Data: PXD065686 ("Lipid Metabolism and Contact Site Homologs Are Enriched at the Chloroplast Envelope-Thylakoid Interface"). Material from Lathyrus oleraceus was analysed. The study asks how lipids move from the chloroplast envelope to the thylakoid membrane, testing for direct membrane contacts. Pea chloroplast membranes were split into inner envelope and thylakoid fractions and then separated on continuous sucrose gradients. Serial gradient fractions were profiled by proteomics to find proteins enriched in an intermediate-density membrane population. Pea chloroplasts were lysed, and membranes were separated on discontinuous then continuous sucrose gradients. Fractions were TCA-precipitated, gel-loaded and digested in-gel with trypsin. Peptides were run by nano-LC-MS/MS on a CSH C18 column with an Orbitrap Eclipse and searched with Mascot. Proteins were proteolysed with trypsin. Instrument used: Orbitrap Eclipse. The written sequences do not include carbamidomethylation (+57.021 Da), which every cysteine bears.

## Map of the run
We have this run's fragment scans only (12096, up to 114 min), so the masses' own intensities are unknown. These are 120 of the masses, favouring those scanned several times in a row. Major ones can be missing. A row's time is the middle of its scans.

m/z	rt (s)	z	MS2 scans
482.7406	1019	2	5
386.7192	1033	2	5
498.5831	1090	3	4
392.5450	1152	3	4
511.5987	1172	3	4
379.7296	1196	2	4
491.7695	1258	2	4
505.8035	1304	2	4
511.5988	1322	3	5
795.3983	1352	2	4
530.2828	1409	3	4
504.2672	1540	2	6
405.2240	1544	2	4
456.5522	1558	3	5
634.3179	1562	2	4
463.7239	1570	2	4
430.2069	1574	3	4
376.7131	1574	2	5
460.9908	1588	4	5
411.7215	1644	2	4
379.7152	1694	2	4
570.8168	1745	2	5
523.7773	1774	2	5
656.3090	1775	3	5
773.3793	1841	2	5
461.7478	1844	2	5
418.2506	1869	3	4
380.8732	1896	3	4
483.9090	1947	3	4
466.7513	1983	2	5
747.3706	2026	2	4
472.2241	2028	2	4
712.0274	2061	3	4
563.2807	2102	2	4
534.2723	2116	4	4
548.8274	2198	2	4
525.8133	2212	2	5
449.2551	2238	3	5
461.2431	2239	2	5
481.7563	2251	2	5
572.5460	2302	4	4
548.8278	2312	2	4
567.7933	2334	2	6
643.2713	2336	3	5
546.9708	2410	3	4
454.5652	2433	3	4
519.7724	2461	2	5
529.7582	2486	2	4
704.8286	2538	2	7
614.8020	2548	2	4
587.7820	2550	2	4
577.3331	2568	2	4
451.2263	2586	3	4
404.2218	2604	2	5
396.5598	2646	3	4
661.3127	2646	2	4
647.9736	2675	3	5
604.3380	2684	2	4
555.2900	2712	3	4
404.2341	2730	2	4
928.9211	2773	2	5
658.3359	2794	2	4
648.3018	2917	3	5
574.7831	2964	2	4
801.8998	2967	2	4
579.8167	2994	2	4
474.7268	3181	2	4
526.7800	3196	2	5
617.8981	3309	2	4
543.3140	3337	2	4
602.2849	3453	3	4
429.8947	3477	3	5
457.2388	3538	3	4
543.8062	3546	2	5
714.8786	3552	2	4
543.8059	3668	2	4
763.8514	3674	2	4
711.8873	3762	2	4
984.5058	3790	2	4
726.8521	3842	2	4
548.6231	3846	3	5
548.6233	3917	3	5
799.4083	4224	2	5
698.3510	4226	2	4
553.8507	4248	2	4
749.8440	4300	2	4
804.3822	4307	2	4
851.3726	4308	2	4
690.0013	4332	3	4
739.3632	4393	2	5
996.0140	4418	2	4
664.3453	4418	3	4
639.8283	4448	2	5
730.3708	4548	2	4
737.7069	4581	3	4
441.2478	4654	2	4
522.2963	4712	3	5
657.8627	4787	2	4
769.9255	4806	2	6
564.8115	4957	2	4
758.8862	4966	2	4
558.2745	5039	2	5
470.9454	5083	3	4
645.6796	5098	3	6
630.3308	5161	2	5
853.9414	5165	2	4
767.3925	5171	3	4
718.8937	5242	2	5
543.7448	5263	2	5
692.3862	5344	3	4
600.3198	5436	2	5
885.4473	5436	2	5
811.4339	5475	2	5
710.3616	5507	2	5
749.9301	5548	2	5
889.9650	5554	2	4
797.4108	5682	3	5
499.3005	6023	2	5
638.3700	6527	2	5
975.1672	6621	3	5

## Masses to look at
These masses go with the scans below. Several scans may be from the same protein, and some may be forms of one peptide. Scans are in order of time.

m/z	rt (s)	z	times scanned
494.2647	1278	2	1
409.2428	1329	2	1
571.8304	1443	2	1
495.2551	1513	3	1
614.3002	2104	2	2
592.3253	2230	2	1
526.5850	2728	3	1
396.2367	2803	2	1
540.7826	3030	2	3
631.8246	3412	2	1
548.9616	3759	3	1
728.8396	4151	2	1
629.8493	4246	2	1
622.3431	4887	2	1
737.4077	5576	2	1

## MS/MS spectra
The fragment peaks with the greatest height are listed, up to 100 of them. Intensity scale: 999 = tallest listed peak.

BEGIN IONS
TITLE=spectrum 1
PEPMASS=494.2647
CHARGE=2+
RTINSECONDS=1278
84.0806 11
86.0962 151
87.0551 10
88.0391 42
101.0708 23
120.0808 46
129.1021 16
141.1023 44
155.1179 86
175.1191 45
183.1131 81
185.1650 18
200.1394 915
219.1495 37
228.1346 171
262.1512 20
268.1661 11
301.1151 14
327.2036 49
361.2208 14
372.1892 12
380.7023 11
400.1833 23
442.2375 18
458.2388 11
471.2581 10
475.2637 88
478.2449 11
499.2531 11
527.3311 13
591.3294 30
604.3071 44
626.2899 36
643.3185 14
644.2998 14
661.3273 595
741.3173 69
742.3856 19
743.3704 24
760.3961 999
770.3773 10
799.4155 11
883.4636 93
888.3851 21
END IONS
Call: NIVGENVSR
Assignment confidence: very strong
Also possible: nothing close
Protein: ABC transporter B member 28 (KIW84_013051, A0A9D5GX69)
Peaks accounted for: {"y_7": 760.3961, "a_2": 200.1394, "y_6": 661.3273, "b_2": 228.1346, "imm L/I": 86.0962, "y_4": 475.2637, "b_3": 327.2036, "y_1": 175.1191, "y_5": 604.3071, "y_7-NH3": 743.3704, "internal VGEN": 400.1833, "y_2": 262.1512, "y_7-H2O": 742.3856, "y_6-NH3": 644.2998, "y_6-H2O": 643.3185, "y_3": 361.2208, "internal GEN": 301.1151, "y_7-NH3^2+": 372.1892, "y_4-NH3": 458.2388, "y_7^2+": 380.7023, "a_1": 87.0551}

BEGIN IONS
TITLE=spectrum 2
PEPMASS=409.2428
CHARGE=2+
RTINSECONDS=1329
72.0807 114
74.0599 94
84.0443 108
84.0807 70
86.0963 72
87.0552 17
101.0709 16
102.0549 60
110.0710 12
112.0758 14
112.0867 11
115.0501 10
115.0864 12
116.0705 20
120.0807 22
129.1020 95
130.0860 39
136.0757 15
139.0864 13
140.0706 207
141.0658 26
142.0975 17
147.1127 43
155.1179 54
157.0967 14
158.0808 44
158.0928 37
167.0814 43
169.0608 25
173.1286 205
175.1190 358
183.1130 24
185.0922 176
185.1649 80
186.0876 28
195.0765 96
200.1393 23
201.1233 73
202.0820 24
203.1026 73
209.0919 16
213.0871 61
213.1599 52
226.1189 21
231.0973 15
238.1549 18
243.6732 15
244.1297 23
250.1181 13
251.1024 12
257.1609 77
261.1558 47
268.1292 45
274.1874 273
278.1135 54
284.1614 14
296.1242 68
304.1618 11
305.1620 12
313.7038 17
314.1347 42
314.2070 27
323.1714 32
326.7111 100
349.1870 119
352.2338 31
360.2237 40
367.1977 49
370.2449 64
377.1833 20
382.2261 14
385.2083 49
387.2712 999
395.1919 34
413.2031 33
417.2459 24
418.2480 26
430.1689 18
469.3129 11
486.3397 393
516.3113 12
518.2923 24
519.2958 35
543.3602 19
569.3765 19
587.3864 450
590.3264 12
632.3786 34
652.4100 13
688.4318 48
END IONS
Call: ETTVLVR
Assignment confidence: very strong
Also possible: nothing close
Protein: Cohesin loading factor Ssl3 (KIW84_075504, A0A9D4VWW2)
Peaks accounted for: {"y_3": 387.2712, "y_5": 587.3864, "y_4": 486.3397, "y_1": 175.1190, "y_2": 274.1874, "internal TV-CO": 173.1286, "imm V": 72.0807, "imm E-H2O": 84.0443, "imm T": 74.0599, "internal VL-CO": 185.1649, "y_2-NH3": 257.1609, "a_2": 203.1026, "internal TV": 201.1233, "imm L/I": 86.0963, "y_3-NH3": 370.2449, "b_2-H2O": 213.0871, "a_1": 102.0549, "internal VL": 213.1599, "y_6": 688.4318, "b_3-H2O": 314.1347, "y_1-NH3": 158.0928, "b_4-H2O": 413.2031, "internal TVL": 314.2070, "internal TV-H2O": 183.1130, "y_5-H2O": 569.3765, "y_4^2+": 243.6732, "b_2": 231.0973, "y_4-NH3": 469.3129, "imm R-NH3": 112.0867}

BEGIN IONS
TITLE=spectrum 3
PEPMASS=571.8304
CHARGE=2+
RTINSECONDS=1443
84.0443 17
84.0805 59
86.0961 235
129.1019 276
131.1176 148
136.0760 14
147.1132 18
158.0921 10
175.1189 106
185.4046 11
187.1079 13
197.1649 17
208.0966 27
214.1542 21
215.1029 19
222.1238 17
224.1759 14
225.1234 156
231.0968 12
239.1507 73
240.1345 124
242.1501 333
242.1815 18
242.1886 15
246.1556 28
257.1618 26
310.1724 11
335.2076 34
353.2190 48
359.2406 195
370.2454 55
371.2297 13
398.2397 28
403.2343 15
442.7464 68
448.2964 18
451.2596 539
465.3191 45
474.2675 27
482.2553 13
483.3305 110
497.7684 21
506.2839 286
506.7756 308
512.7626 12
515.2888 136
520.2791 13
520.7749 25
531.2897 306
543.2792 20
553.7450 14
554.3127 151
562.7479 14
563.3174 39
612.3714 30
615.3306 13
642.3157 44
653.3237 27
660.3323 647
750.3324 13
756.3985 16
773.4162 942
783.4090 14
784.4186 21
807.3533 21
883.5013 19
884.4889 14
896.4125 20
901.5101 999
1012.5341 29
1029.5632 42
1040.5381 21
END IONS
Call: IQKLEGDLAR
Assignment confidence: very strong
Also possible: nothing close
Protein: Transmembrane protein (KIW84_071498, A0A9D4ZTS6)
Peaks accounted for: {"y_8": 901.5101, "y_7": 773.4162, "y_6": 660.3323, "y_8^2+": 451.2596, "b_2": 242.1501, "y_9-NH3^2+": 506.7756, "y_5": 531.2897, "y_9-H2O^2+": 506.2839, "imm L/I": 86.0961, "y_3": 359.2406, "b_2-NH3": 225.1234, "y_9^2+": 515.2888, "b_4": 483.3305, "y_1": 175.1189, "y_8-NH3^2+": 442.7464, "imm K-NH3": 84.0805, "b_3": 370.2454, "b_3-NH3": 353.2190, "b_4-H2O": 465.3191, "y_6-H2O": 642.3157, "y_9": 1029.5632, "p-NH3^2+": 563.3174, "b_5": 612.3714, "y_9-NH3": 1012.5341, "y_2": 246.1556, "y_4": 474.2675, "internal QK": 257.1618, "a_2": 214.1542, "b_7": 784.4186, "y_8-H2O": 883.5013, "imm E-H2O": 84.0443, "internal KL": 242.1886, "y_8-NH3": 884.4889, "internal KLE": 371.2297, "y_1-NH3": 158.0921}

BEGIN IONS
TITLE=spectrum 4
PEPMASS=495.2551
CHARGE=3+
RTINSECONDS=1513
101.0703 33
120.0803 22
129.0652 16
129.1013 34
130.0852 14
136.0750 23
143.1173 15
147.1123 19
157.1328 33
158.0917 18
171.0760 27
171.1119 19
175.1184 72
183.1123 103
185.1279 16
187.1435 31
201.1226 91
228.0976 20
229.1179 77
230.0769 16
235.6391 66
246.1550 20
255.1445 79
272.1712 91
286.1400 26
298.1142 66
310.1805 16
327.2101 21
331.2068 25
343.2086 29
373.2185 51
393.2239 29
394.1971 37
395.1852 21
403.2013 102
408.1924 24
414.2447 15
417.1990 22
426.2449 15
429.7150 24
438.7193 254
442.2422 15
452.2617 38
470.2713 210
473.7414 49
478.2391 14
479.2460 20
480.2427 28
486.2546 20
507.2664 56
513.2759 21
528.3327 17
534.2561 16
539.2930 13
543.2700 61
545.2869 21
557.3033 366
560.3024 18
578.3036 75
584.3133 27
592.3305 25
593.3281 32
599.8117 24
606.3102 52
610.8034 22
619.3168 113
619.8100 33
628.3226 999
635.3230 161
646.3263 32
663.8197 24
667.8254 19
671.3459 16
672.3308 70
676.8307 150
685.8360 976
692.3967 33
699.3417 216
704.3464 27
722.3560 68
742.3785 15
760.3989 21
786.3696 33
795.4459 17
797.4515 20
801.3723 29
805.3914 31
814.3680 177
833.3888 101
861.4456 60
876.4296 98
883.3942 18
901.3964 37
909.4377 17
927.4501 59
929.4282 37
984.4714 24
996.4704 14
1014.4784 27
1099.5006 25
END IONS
Call: LDGLRQEDSPTPR
Assignment confidence: very strong
Also possible: nothing close
Protein: ABC transporter B member 28 (KIW84_013051, A0A9D5GX69)
Peaks accounted for: {"y_11^2+": 628.3226, "y_12^2+": 685.8360, "y_5": 557.3033, "y_4": 470.2713, "y_12-H2O^2+": 676.8307, "y_11-H2O^2+": 619.3168, "a_2": 201.1226, "y_2": 272.1712, "y_2-NH3": 255.1445, "b_2": 229.1179, "y_1": 175.1184, "y_6": 672.3308, "y_4^2+": 235.6391, "y_9^2+": 543.2700, "b_8": 927.4501, "y_3": 373.2185, "y_4-H2O": 452.2617, "y_8": 929.4282, "y_11-NH3^2+": 619.8100, "imm Q": 101.0703, "y_7": 801.3723, "b_9": 1014.4784, "b_3": 286.1400, "y_10^2+": 599.8117, "internal GL": 171.1119, "y_1-NH3": 158.0917, "b_8-H2O": 909.4377, "internal GL-CO": 143.1173, "internal DGLR": 442.2422, "p^2+": 742.3785, "b_9-H2O": 996.4704, "y_5-H2O": 539.2930}

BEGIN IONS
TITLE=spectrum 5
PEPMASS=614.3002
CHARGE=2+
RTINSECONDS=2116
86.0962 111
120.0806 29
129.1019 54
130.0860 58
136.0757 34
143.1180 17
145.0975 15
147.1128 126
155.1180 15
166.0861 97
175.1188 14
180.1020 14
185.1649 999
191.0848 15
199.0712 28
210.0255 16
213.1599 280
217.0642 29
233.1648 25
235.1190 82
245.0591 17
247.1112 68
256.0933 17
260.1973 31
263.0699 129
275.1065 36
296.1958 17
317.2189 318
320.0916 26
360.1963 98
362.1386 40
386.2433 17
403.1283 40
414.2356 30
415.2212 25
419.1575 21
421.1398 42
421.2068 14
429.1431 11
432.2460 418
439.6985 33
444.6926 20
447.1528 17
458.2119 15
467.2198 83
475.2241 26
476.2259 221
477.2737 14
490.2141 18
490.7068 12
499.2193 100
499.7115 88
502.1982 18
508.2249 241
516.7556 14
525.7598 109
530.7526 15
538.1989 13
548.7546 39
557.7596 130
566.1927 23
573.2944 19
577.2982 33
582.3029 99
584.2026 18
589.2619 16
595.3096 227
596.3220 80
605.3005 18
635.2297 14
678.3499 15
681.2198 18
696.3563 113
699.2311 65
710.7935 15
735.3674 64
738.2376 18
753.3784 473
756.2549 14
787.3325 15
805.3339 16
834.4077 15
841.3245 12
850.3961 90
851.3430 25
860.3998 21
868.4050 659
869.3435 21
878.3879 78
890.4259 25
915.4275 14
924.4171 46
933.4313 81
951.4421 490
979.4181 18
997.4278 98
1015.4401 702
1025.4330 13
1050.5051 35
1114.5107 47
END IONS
Call: not identified

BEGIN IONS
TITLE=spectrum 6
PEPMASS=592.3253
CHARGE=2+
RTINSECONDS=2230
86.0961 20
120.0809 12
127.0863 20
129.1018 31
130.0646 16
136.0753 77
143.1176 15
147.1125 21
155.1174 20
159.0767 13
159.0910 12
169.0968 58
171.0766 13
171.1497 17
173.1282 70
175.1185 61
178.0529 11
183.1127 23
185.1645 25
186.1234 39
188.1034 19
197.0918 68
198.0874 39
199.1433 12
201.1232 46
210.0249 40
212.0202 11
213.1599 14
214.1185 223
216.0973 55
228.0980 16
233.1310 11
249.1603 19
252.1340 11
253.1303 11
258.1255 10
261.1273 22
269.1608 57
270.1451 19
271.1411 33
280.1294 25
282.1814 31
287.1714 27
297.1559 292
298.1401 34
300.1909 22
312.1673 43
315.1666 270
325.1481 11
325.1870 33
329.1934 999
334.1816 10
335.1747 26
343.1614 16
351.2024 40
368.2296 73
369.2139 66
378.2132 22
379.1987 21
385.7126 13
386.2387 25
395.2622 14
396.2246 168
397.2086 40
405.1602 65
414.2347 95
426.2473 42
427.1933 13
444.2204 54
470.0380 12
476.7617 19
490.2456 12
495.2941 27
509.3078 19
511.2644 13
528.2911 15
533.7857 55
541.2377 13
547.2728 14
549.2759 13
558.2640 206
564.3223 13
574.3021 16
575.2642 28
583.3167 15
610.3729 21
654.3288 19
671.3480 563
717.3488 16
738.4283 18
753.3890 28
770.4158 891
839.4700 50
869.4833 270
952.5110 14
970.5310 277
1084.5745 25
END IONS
Call: VNTTIPPASQR
Assignment confidence: weak
Also possible: nothing close
Protein: BED-type domain-containing protein (KIW84_055658, A0A9D4WXC0), if the peptide is right
Peaks accounted for: {"b_3-H2O": 297.1559, "y_9": 970.5310, "b_3": 315.1666, "y_8": 869.4833, "b_2": 214.1185, "b_2-NH3": 197.0918, "y_1": 175.1185, "y_10-H2O^2+": 533.7857, "y_4-NH3": 444.2204, "a_2": 186.1234, "b_3-NH3": 298.1401, "y_5-NH3^2+": 271.1411, "a_3": 287.1714, "y_10": 1084.5745, "imm L/I": 86.0961, "y_9-H2O^2+": 476.7617, "p-H2O^2+": 583.3167}

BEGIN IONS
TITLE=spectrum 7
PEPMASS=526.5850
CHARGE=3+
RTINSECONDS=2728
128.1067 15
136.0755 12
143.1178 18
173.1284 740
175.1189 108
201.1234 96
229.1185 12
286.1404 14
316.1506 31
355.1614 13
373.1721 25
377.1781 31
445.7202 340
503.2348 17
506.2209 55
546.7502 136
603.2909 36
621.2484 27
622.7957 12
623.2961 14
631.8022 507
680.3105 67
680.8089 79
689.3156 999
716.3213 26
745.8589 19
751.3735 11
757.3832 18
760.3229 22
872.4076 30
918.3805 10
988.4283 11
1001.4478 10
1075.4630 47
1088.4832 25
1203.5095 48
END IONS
Call: SLDGISDIRDESDR
Assignment confidence: very strong
Also possible: nothing close
Protein: DNA gyrase subunit A, chloroplastic/mitochondrial (KIW84_061240, A0A9D4W3W8)
Peaks accounted for: {"y_12^2+": 689.3156, "a_2": 173.1284, "y_11^2+": 631.8022, "y_7^2+": 445.7202, "y_9^2+": 546.7502, "y_1": 175.1189, "b_2": 201.1234, "y_12-NH3^2+": 680.8089, "y_12-H2O^2+": 680.3105, "y_4": 506.2209, "y_9-NH3": 1075.4630, "y_10^2+": 603.2909, "b_3": 316.1506, "y_3": 377.1781, "y_5": 621.2484, "b_4": 373.1721, "y_6-NH3": 760.3229, "y_13^2+": 745.8589, "y_8^2+": 503.2348, "y_11-H2O^2+ isotope": 623.2961, "internal LDG": 286.1404, "b_4-H2O": 355.1614, "internal LD": 229.1185, "y_11-H2O^2+": 622.7957, "y_8-NH3": 988.4283}

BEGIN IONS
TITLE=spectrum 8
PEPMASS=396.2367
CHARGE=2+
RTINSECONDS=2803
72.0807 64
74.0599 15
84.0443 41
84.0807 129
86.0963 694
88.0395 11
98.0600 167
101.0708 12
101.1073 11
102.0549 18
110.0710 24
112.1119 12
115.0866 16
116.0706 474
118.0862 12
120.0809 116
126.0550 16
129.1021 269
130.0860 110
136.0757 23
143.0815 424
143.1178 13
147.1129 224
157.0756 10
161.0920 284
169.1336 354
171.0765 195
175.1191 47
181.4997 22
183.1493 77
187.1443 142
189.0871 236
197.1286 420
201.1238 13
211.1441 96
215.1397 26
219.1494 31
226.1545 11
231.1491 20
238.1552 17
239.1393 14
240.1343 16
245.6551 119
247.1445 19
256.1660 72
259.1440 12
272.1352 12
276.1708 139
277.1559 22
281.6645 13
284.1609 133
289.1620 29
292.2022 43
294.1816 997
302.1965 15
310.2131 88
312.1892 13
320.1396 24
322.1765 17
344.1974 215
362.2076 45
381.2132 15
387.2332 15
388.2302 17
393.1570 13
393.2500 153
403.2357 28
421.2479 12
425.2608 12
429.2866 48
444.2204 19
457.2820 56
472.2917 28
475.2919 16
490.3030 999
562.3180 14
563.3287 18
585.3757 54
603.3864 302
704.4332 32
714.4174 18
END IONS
Call: STLPVFK
Assignment confidence: very strong
Also possible: nothing close
Protein: ABC transporter B member 28 (KIW84_013051, A0A9D5GX69)
Peaks accounted for: {"y_4": 490.3030, "y_2": 294.1816, "imm L/I": 86.0963, "internal PV": 197.1286, "internal PV-CO": 169.1336, "y_5": 603.3864, "a_2": 161.0920, "y_1-H2O": 129.1021, "b_2": 189.0871, "y_1": 147.1129, "internal PVF": 344.1974, "b_2-H2O": 171.0765, "y_3": 393.2500, "internal TL-CO": 187.1443, "y_2-H2O": 276.1708, "b_3-H2O": 284.1609, "imm K-NH3": 84.0807, "y_4^2+": 245.6551, "imm F": 120.0809, "y_1-NH3": 130.0860, "internal LP": 211.1441, "internal LPV": 310.2131, "internal LP-CO": 183.1493, "imm V": 72.0807, "internal LPVF": 457.2820, "y_6": 704.4332, "internal VF-CO": 219.1494, "y_4-H2O": 472.2917, "internal TL": 215.1397, "y_2-NH3": 277.1559, "internal VF": 247.1445, "imm T": 74.0599, "b_4-H2O": 381.2132, "p-H2O^2+": 387.2332, "y_5^2+": 302.1965, "internal TLP": 312.1892, "imm K": 101.1073}

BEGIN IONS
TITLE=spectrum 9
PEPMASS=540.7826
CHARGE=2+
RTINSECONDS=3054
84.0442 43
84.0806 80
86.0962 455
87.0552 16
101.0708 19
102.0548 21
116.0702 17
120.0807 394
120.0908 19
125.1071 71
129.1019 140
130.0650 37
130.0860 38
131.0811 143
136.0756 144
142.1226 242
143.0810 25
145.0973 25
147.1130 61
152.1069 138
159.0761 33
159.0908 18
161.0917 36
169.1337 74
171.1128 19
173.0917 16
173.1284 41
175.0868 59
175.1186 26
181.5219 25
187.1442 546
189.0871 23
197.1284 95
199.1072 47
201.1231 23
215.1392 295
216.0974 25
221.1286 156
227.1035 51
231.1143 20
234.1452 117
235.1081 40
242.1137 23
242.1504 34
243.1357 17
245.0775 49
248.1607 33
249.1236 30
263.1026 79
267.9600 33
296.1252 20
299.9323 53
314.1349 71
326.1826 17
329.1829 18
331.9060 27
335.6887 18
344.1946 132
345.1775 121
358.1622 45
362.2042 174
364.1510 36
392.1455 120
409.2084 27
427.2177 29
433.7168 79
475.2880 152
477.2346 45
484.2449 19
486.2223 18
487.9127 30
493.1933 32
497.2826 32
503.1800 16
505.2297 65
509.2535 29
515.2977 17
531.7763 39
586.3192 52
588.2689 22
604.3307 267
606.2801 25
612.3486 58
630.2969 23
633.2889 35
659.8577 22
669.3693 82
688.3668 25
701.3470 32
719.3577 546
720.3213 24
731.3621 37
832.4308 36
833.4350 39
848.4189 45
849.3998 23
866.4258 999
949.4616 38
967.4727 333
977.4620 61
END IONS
Call: LTFDEIQSK
Assignment confidence: very strong
Also possible: nothing close
Protein: Oxygen-evolving enhancer protein 1, chloroplastic (PSBO, P14226)
Peaks accounted for: {"y_7": 866.4258, "a_2": 187.1442, "b_6": 719.3577, "imm L/I": 86.0962, "imm F": 120.0807, "y_8": 967.4727, "b_2": 215.1392, "y_5": 604.3307, "b_3": 362.2042, "internal TF-CO": 221.1286, "y_4": 475.2880, "y_1-H2O": 129.1019, "b_3-H2O": 344.1946, "y_3-NH3": 345.1775, "internal FDE": 392.1455, "y_2": 234.1452, "b_2-H2O": 197.1284, "imm K-NH3": 84.0806, "y_7^2+": 433.7168, "internal FD": 263.1026, "internal FDEI": 505.2297, "y_1": 147.1130, "y_5-H2O": 586.3192, "internal DE": 245.0775, "internal DEI": 358.1622, "b_4": 477.2346, "y_7-H2O": 848.4189, "imm E-H2O": 84.0442, "internal FD-CO": 235.1081, "p-H2O^2+": 531.7763, "y_1-NH3": 130.0860, "y_8-H2O": 949.4616, "internal TFD": 364.1510, "internal IQ": 242.1504, "internal TFDE": 493.1933, "b_6-H2O": 701.3470, "internal TF": 249.1236, "b_5": 606.2801, "internal QS": 216.0974, "y_7-NH3": 849.3998, "b_5-H2O": 588.2689, "imm E": 102.0548, "internal TF-H2O": 231.1143, "imm Q": 101.0708, "y_8^2+": 484.2449, "internal DEIQ": 486.2223, "internal IQS": 329.1829, "internal EI": 243.1357}

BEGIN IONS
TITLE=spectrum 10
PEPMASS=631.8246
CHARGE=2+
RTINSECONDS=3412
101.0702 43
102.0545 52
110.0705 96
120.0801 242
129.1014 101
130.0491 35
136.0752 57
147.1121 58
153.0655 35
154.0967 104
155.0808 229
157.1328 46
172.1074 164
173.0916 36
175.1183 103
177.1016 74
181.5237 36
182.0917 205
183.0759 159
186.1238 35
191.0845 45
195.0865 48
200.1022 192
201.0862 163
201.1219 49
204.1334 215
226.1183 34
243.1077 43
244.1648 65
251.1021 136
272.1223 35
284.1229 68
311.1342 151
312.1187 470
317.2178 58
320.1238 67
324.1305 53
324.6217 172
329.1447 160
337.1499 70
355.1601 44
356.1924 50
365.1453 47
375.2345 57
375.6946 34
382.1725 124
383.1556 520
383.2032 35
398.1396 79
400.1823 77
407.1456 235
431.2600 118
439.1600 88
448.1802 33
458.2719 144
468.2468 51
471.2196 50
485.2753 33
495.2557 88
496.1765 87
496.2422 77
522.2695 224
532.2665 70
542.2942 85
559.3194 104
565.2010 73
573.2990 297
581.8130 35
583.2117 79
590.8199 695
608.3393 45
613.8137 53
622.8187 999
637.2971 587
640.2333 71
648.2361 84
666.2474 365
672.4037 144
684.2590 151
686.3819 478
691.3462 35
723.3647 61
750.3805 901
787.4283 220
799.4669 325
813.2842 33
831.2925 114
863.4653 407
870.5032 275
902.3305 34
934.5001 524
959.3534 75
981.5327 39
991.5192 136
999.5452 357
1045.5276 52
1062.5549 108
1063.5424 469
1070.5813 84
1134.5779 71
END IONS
Call: QAEALLDM(+15.99)SLR
Assignment confidence: very strong
Also possible: nothing close
Protein: DNA gyrase subunit A, chloroplastic/mitochondrial (KIW84_061240, A0A9D4W3W8)
Peaks accounted for: {"p-H2O^2+": 622.8187, "y_6": 750.3805, "y_5": 637.2971, "y_8": 934.5001, "b_4-NH3": 383.1556, "y_6-CH4SO": 686.3819, "b_3-NH3": 312.1187, "y_9": 1063.5424, "y_7": 863.4653, "y_9-CH4SO": 999.5452, "y_7-CH4SO": 799.4669, "y_5-CH4SO": 573.2990, "y_8-CH4SO": 870.5032, "y_4": 522.2695, "b_2-H2O": 182.0917, "b_2": 200.1022, "a_2": 172.1074, "internal AE": 201.0862, "b_3": 329.1447, "b_2-NH3": 183.0759, "b_3-H2O": 311.1342, "y_4-CH4SO": 458.2719, "b_4-H2O": 382.1725, "y_1": 175.1183, "b_5-H2O": 495.2557, "y_10-CH4SO": 1070.5813, "b_4": 400.1823, "b_5-NH3": 496.2422, "y_10": 1134.5779, "b_7-H2O": 723.3647, "y_3": 375.2345, "imm E": 102.0545, "y_9-H2O": 1045.5276, "internal SL": 201.1219, "b_6-H2O": 608.3393, "a_1": 101.0702, "internal AE-CO": 173.0916, "internal AEA": 272.1223, "y_6^2+": 375.6946}

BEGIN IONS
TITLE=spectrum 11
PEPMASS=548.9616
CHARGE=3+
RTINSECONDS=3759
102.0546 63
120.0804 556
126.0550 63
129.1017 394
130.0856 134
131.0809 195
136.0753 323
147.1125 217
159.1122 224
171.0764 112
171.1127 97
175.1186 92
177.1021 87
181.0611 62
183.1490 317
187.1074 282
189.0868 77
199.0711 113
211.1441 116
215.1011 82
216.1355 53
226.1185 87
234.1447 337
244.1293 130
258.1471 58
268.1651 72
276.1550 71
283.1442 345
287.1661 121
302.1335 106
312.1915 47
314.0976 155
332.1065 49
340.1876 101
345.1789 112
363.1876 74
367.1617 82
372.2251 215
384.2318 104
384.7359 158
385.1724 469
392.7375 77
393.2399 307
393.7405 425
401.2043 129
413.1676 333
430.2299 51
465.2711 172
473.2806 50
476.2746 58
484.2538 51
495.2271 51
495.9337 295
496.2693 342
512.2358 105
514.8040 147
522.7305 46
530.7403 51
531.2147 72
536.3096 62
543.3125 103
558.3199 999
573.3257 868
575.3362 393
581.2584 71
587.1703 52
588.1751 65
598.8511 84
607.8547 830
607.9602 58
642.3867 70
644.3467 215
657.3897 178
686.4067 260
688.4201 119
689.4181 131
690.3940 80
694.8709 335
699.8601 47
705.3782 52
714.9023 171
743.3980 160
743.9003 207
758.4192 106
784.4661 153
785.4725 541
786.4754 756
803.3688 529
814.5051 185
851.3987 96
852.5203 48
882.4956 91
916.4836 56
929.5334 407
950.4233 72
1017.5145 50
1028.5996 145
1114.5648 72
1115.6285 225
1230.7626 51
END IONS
Call: ESDVVSVDKLPLESK
Assignment confidence: very strong
Also possible: nothing close
Protein: Large ribosomal subunit protein cL37 (PSRP5, P11891)
Peaks accounted for: {"y_10^2+": 558.3199, "y_5": 573.3257, "y_11^2+": 607.8547, "y_8": 929.5334, "y_1-H2O": 129.1017, "y_2": 234.1447, "b_4-H2O": 413.1676, "y_6": 686.4067, "y_10": 1115.6285, "y_1": 147.1125, "y_7": 814.5051, "y_12^2+": 657.3897, "y_8^2+": 465.2711, "y_13^2+": 714.9023, "b_3-H2O": 314.0976, "y_9^2+": 514.8040, "y_9": 1028.5996, "y_1-NH3": 130.0856, "internal SDVV": 401.2043, "y_5^2+": 287.1661, "b_2-H2O": 199.0711, "y_3-H2O": 345.1789, "internal SDV": 302.1335, "y_14^2+": 758.4192, "b_5-H2O": 512.2358, "internal PLE": 340.1876, "y_11-H2O^2+": 598.8511, "a_2": 189.0868, "y_3": 363.1876, "a_1": 102.0546, "y_4": 476.2746, "y_2-H2O": 216.1355, "internal SVDK": 430.2299, "b_3": 332.1065}

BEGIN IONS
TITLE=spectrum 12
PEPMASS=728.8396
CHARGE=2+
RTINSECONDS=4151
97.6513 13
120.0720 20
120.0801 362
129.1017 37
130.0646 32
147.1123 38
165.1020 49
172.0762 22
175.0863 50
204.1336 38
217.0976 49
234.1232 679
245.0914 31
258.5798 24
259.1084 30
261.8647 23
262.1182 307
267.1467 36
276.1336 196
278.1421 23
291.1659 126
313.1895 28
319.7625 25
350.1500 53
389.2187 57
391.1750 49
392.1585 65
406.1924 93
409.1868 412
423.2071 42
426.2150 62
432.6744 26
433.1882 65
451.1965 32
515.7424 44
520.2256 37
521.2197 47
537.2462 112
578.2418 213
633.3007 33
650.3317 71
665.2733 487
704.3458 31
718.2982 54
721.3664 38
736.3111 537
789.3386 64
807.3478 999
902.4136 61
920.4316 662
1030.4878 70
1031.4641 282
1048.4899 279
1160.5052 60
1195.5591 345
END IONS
Call: NFFQLAASGDDSGK
Assignment confidence: very strong
Also possible: nothing close
Protein: Cohesin loading factor Ssl3 (KIW84_075504, A0A9D4VWW2)
Peaks accounted for: {"y_9": 807.3478, "a_2": 234.1232, "y_10": 920.4316, "y_8": 736.3111, "y_7": 665.2733, "b_3": 409.1868, "imm F": 120.0801, "y_12": 1195.5591, "b_2": 262.1182, "y_11-NH3": 1031.4641, "y_11": 1048.4899, "y_6": 578.2418, "internal FQ": 276.1336, "y_3": 291.1659, "b_4": 537.2462, "y_4": 406.1924, "b_5": 650.3317, "y_11-H2O": 1030.4878, "b_3-NH3": 392.1585, "y_9-H2O": 789.3386, "y_10-H2O": 902.4136, "internal FQL": 389.2187, "y_8-H2O": 718.2982, "b_3-H2O": 391.1750, "y_5": 521.2197, "y_11-H2O^2+": 515.7424, "y_2": 204.1336, "y_1": 147.1123, "b_6": 721.3664, "y_1-H2O": 129.1017, "b_5-NH3": 633.3007, "b_6-NH3": 704.3458, "b_2-NH3": 245.0914, "internal QLA": 313.1895}

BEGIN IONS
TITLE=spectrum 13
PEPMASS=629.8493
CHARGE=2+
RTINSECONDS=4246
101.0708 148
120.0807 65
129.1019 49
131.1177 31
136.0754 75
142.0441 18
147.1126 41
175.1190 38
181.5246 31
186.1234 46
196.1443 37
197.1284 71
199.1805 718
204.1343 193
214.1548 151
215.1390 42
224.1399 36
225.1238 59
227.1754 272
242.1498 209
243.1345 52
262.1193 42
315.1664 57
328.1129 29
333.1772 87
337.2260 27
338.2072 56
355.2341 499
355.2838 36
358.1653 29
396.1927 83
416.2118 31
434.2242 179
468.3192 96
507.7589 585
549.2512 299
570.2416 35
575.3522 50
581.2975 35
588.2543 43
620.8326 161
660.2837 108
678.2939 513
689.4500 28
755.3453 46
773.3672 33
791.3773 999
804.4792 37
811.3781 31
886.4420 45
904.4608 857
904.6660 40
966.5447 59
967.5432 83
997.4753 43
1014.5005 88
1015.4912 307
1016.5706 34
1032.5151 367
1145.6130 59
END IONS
Call: LLQILEDTEGK
Assignment confidence: very strong
Also possible: nothing close
Protein: Cohesin loading factor Ssl3 (KIW84_075504, A0A9D4VWW2)
Peaks accounted for: {"y_7": 791.3773, "y_8": 904.4608, "a_2": 199.1805, "y_9-H2O^2+": 507.7589, "y_6": 678.2939, "b_3": 355.2341, "y_9": 1032.5151, "y_9-NH3": 1015.4912, "y_5": 549.2512, "b_2": 227.1754, "internal LQ": 242.1498, "y_2": 204.1343, "y_4": 434.2242, "internal LQ-CO": 214.1548, "imm Q": 101.0708, "y_6-H2O": 660.2837, "b_4": 468.3192, "y_9-H2O": 1014.5005, "y_3": 333.1772, "y_7^2+": 396.1927, "y_10": 1145.6130, "internal LE-H2O": 225.1238, "y_3-H2O": 315.1664, "b_3-NH3": 338.2072, "internal LE": 243.1345, "y_1-H2O": 129.1019, "y_2-H2O": 186.1234, "internal LE-CO": 215.1390, "y_1": 147.1126, "y_7-H2O": 773.3672, "y_4-H2O": 416.2118, "b_3-H2O": 337.2260}

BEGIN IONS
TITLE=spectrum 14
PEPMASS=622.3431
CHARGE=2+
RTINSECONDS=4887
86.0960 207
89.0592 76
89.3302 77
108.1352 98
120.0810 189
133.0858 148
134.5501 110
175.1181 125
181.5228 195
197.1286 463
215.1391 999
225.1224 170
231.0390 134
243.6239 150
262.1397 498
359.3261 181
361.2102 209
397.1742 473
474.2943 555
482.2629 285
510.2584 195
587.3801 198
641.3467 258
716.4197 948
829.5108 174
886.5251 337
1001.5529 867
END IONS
Call: none found

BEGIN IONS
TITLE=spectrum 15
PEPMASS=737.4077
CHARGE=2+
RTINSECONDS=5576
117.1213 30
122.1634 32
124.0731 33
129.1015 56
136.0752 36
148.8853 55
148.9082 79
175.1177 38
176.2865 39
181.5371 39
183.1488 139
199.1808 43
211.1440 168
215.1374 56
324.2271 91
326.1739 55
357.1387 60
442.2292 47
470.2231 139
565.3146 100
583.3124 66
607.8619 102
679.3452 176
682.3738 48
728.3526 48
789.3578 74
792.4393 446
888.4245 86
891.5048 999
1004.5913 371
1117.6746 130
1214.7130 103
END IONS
Call: GSDPLIVLNNLYR
Assignment confidence: very strong
Also possible: nothing close
Protein: DNA gyrase subunit A, chloroplastic/mitochondrial (KIW84_061240, A0A9D4W3W8)
Peaks accounted for: {"y_7": 891.5048, "y_6": 792.4393, "y_8": 1004.5913, "y_5": 679.3452, "internal PL": 211.1440, "b_5": 470.2231, "internal PL-CO": 183.1488, "y_9": 1117.6746, "y_10": 1214.7130, "y_10^2+": 607.8619, "y_4": 565.3146, "internal PLI": 324.2271, "b_6": 583.3124, "b_4": 357.1387, "b_7": 682.3738, "a_5": 442.2292, "y_1": 175.1177, "imm Y": 136.0752}

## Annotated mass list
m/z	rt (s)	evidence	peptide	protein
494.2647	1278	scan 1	NIVGENVSR	ABC transporter B member 28 (A0A9D5GX69)
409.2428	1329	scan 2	ETTVLVR	Cohesin loading factor Ssl3 (A0A9D4VWW2)
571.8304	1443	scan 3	IQKLEGDLAR	Transmembrane protein (A0A9D4ZTS6)
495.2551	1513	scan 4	LDGLRQEDSPTPR	ABC transporter B member 28 (A0A9D5GX69)
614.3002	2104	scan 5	unknown	-
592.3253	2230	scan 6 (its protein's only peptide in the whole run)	VNTTIPPASQR (only a guess)	BED-type domain-containing protein (A0A9D4WXC0), if the peptide is right (rests on one peptide)
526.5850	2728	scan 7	SLDGISDIRDESDR	DNA gyrase subunit A, chloroplastic/mitochondrial (A0A9D4W3W8)
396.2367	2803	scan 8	STLPVFK	ABC transporter B member 28 (A0A9D5GX69)
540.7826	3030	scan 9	LTFDEIQSK	PSBO
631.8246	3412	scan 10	QAEALLDM(+15.99)SLR	DNA gyrase subunit A, chloroplastic/mitochondrial (A0A9D4W3W8)
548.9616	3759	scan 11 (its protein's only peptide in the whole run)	ESDVVSVDKLPLESK	PSRP5 (rests on one peptide)
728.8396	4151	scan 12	NFFQLAASGDDSGK	Cohesin loading factor Ssl3 (A0A9D4VWW2)
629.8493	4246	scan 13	LLQILEDTEGK	Cohesin loading factor Ssl3 (A0A9D4VWW2)
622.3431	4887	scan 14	unknown	-
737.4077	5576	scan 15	GSDPLIVLNNLYR	DNA gyrase subunit A, chloroplastic/mitochondrial (A0A9D4W3W8)

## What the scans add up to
- Scans 1, 4 and 8: 3 peptides of ABC transporter B member 28 (KIW84_013051, A0A9D5GX69). These scans cover residues 81-93, 220-228 and 273-279 of its 716 residues.
- Scans 2, 12 and 13: 3 peptides of Cohesin loading factor Ssl3 (KIW84_075504, A0A9D4VWW2). These scans cover residues 207-220, 230-236 and 354-364 of its 398 residues.
- Scans 7, 10 and 15: 3 peptides of DNA gyrase subunit A, chloroplastic/mitochondrial (KIW84_061240, A0A9D4W3W8). These scans cover residues 377-390, 402-414 and 512-522 of its 942 residues.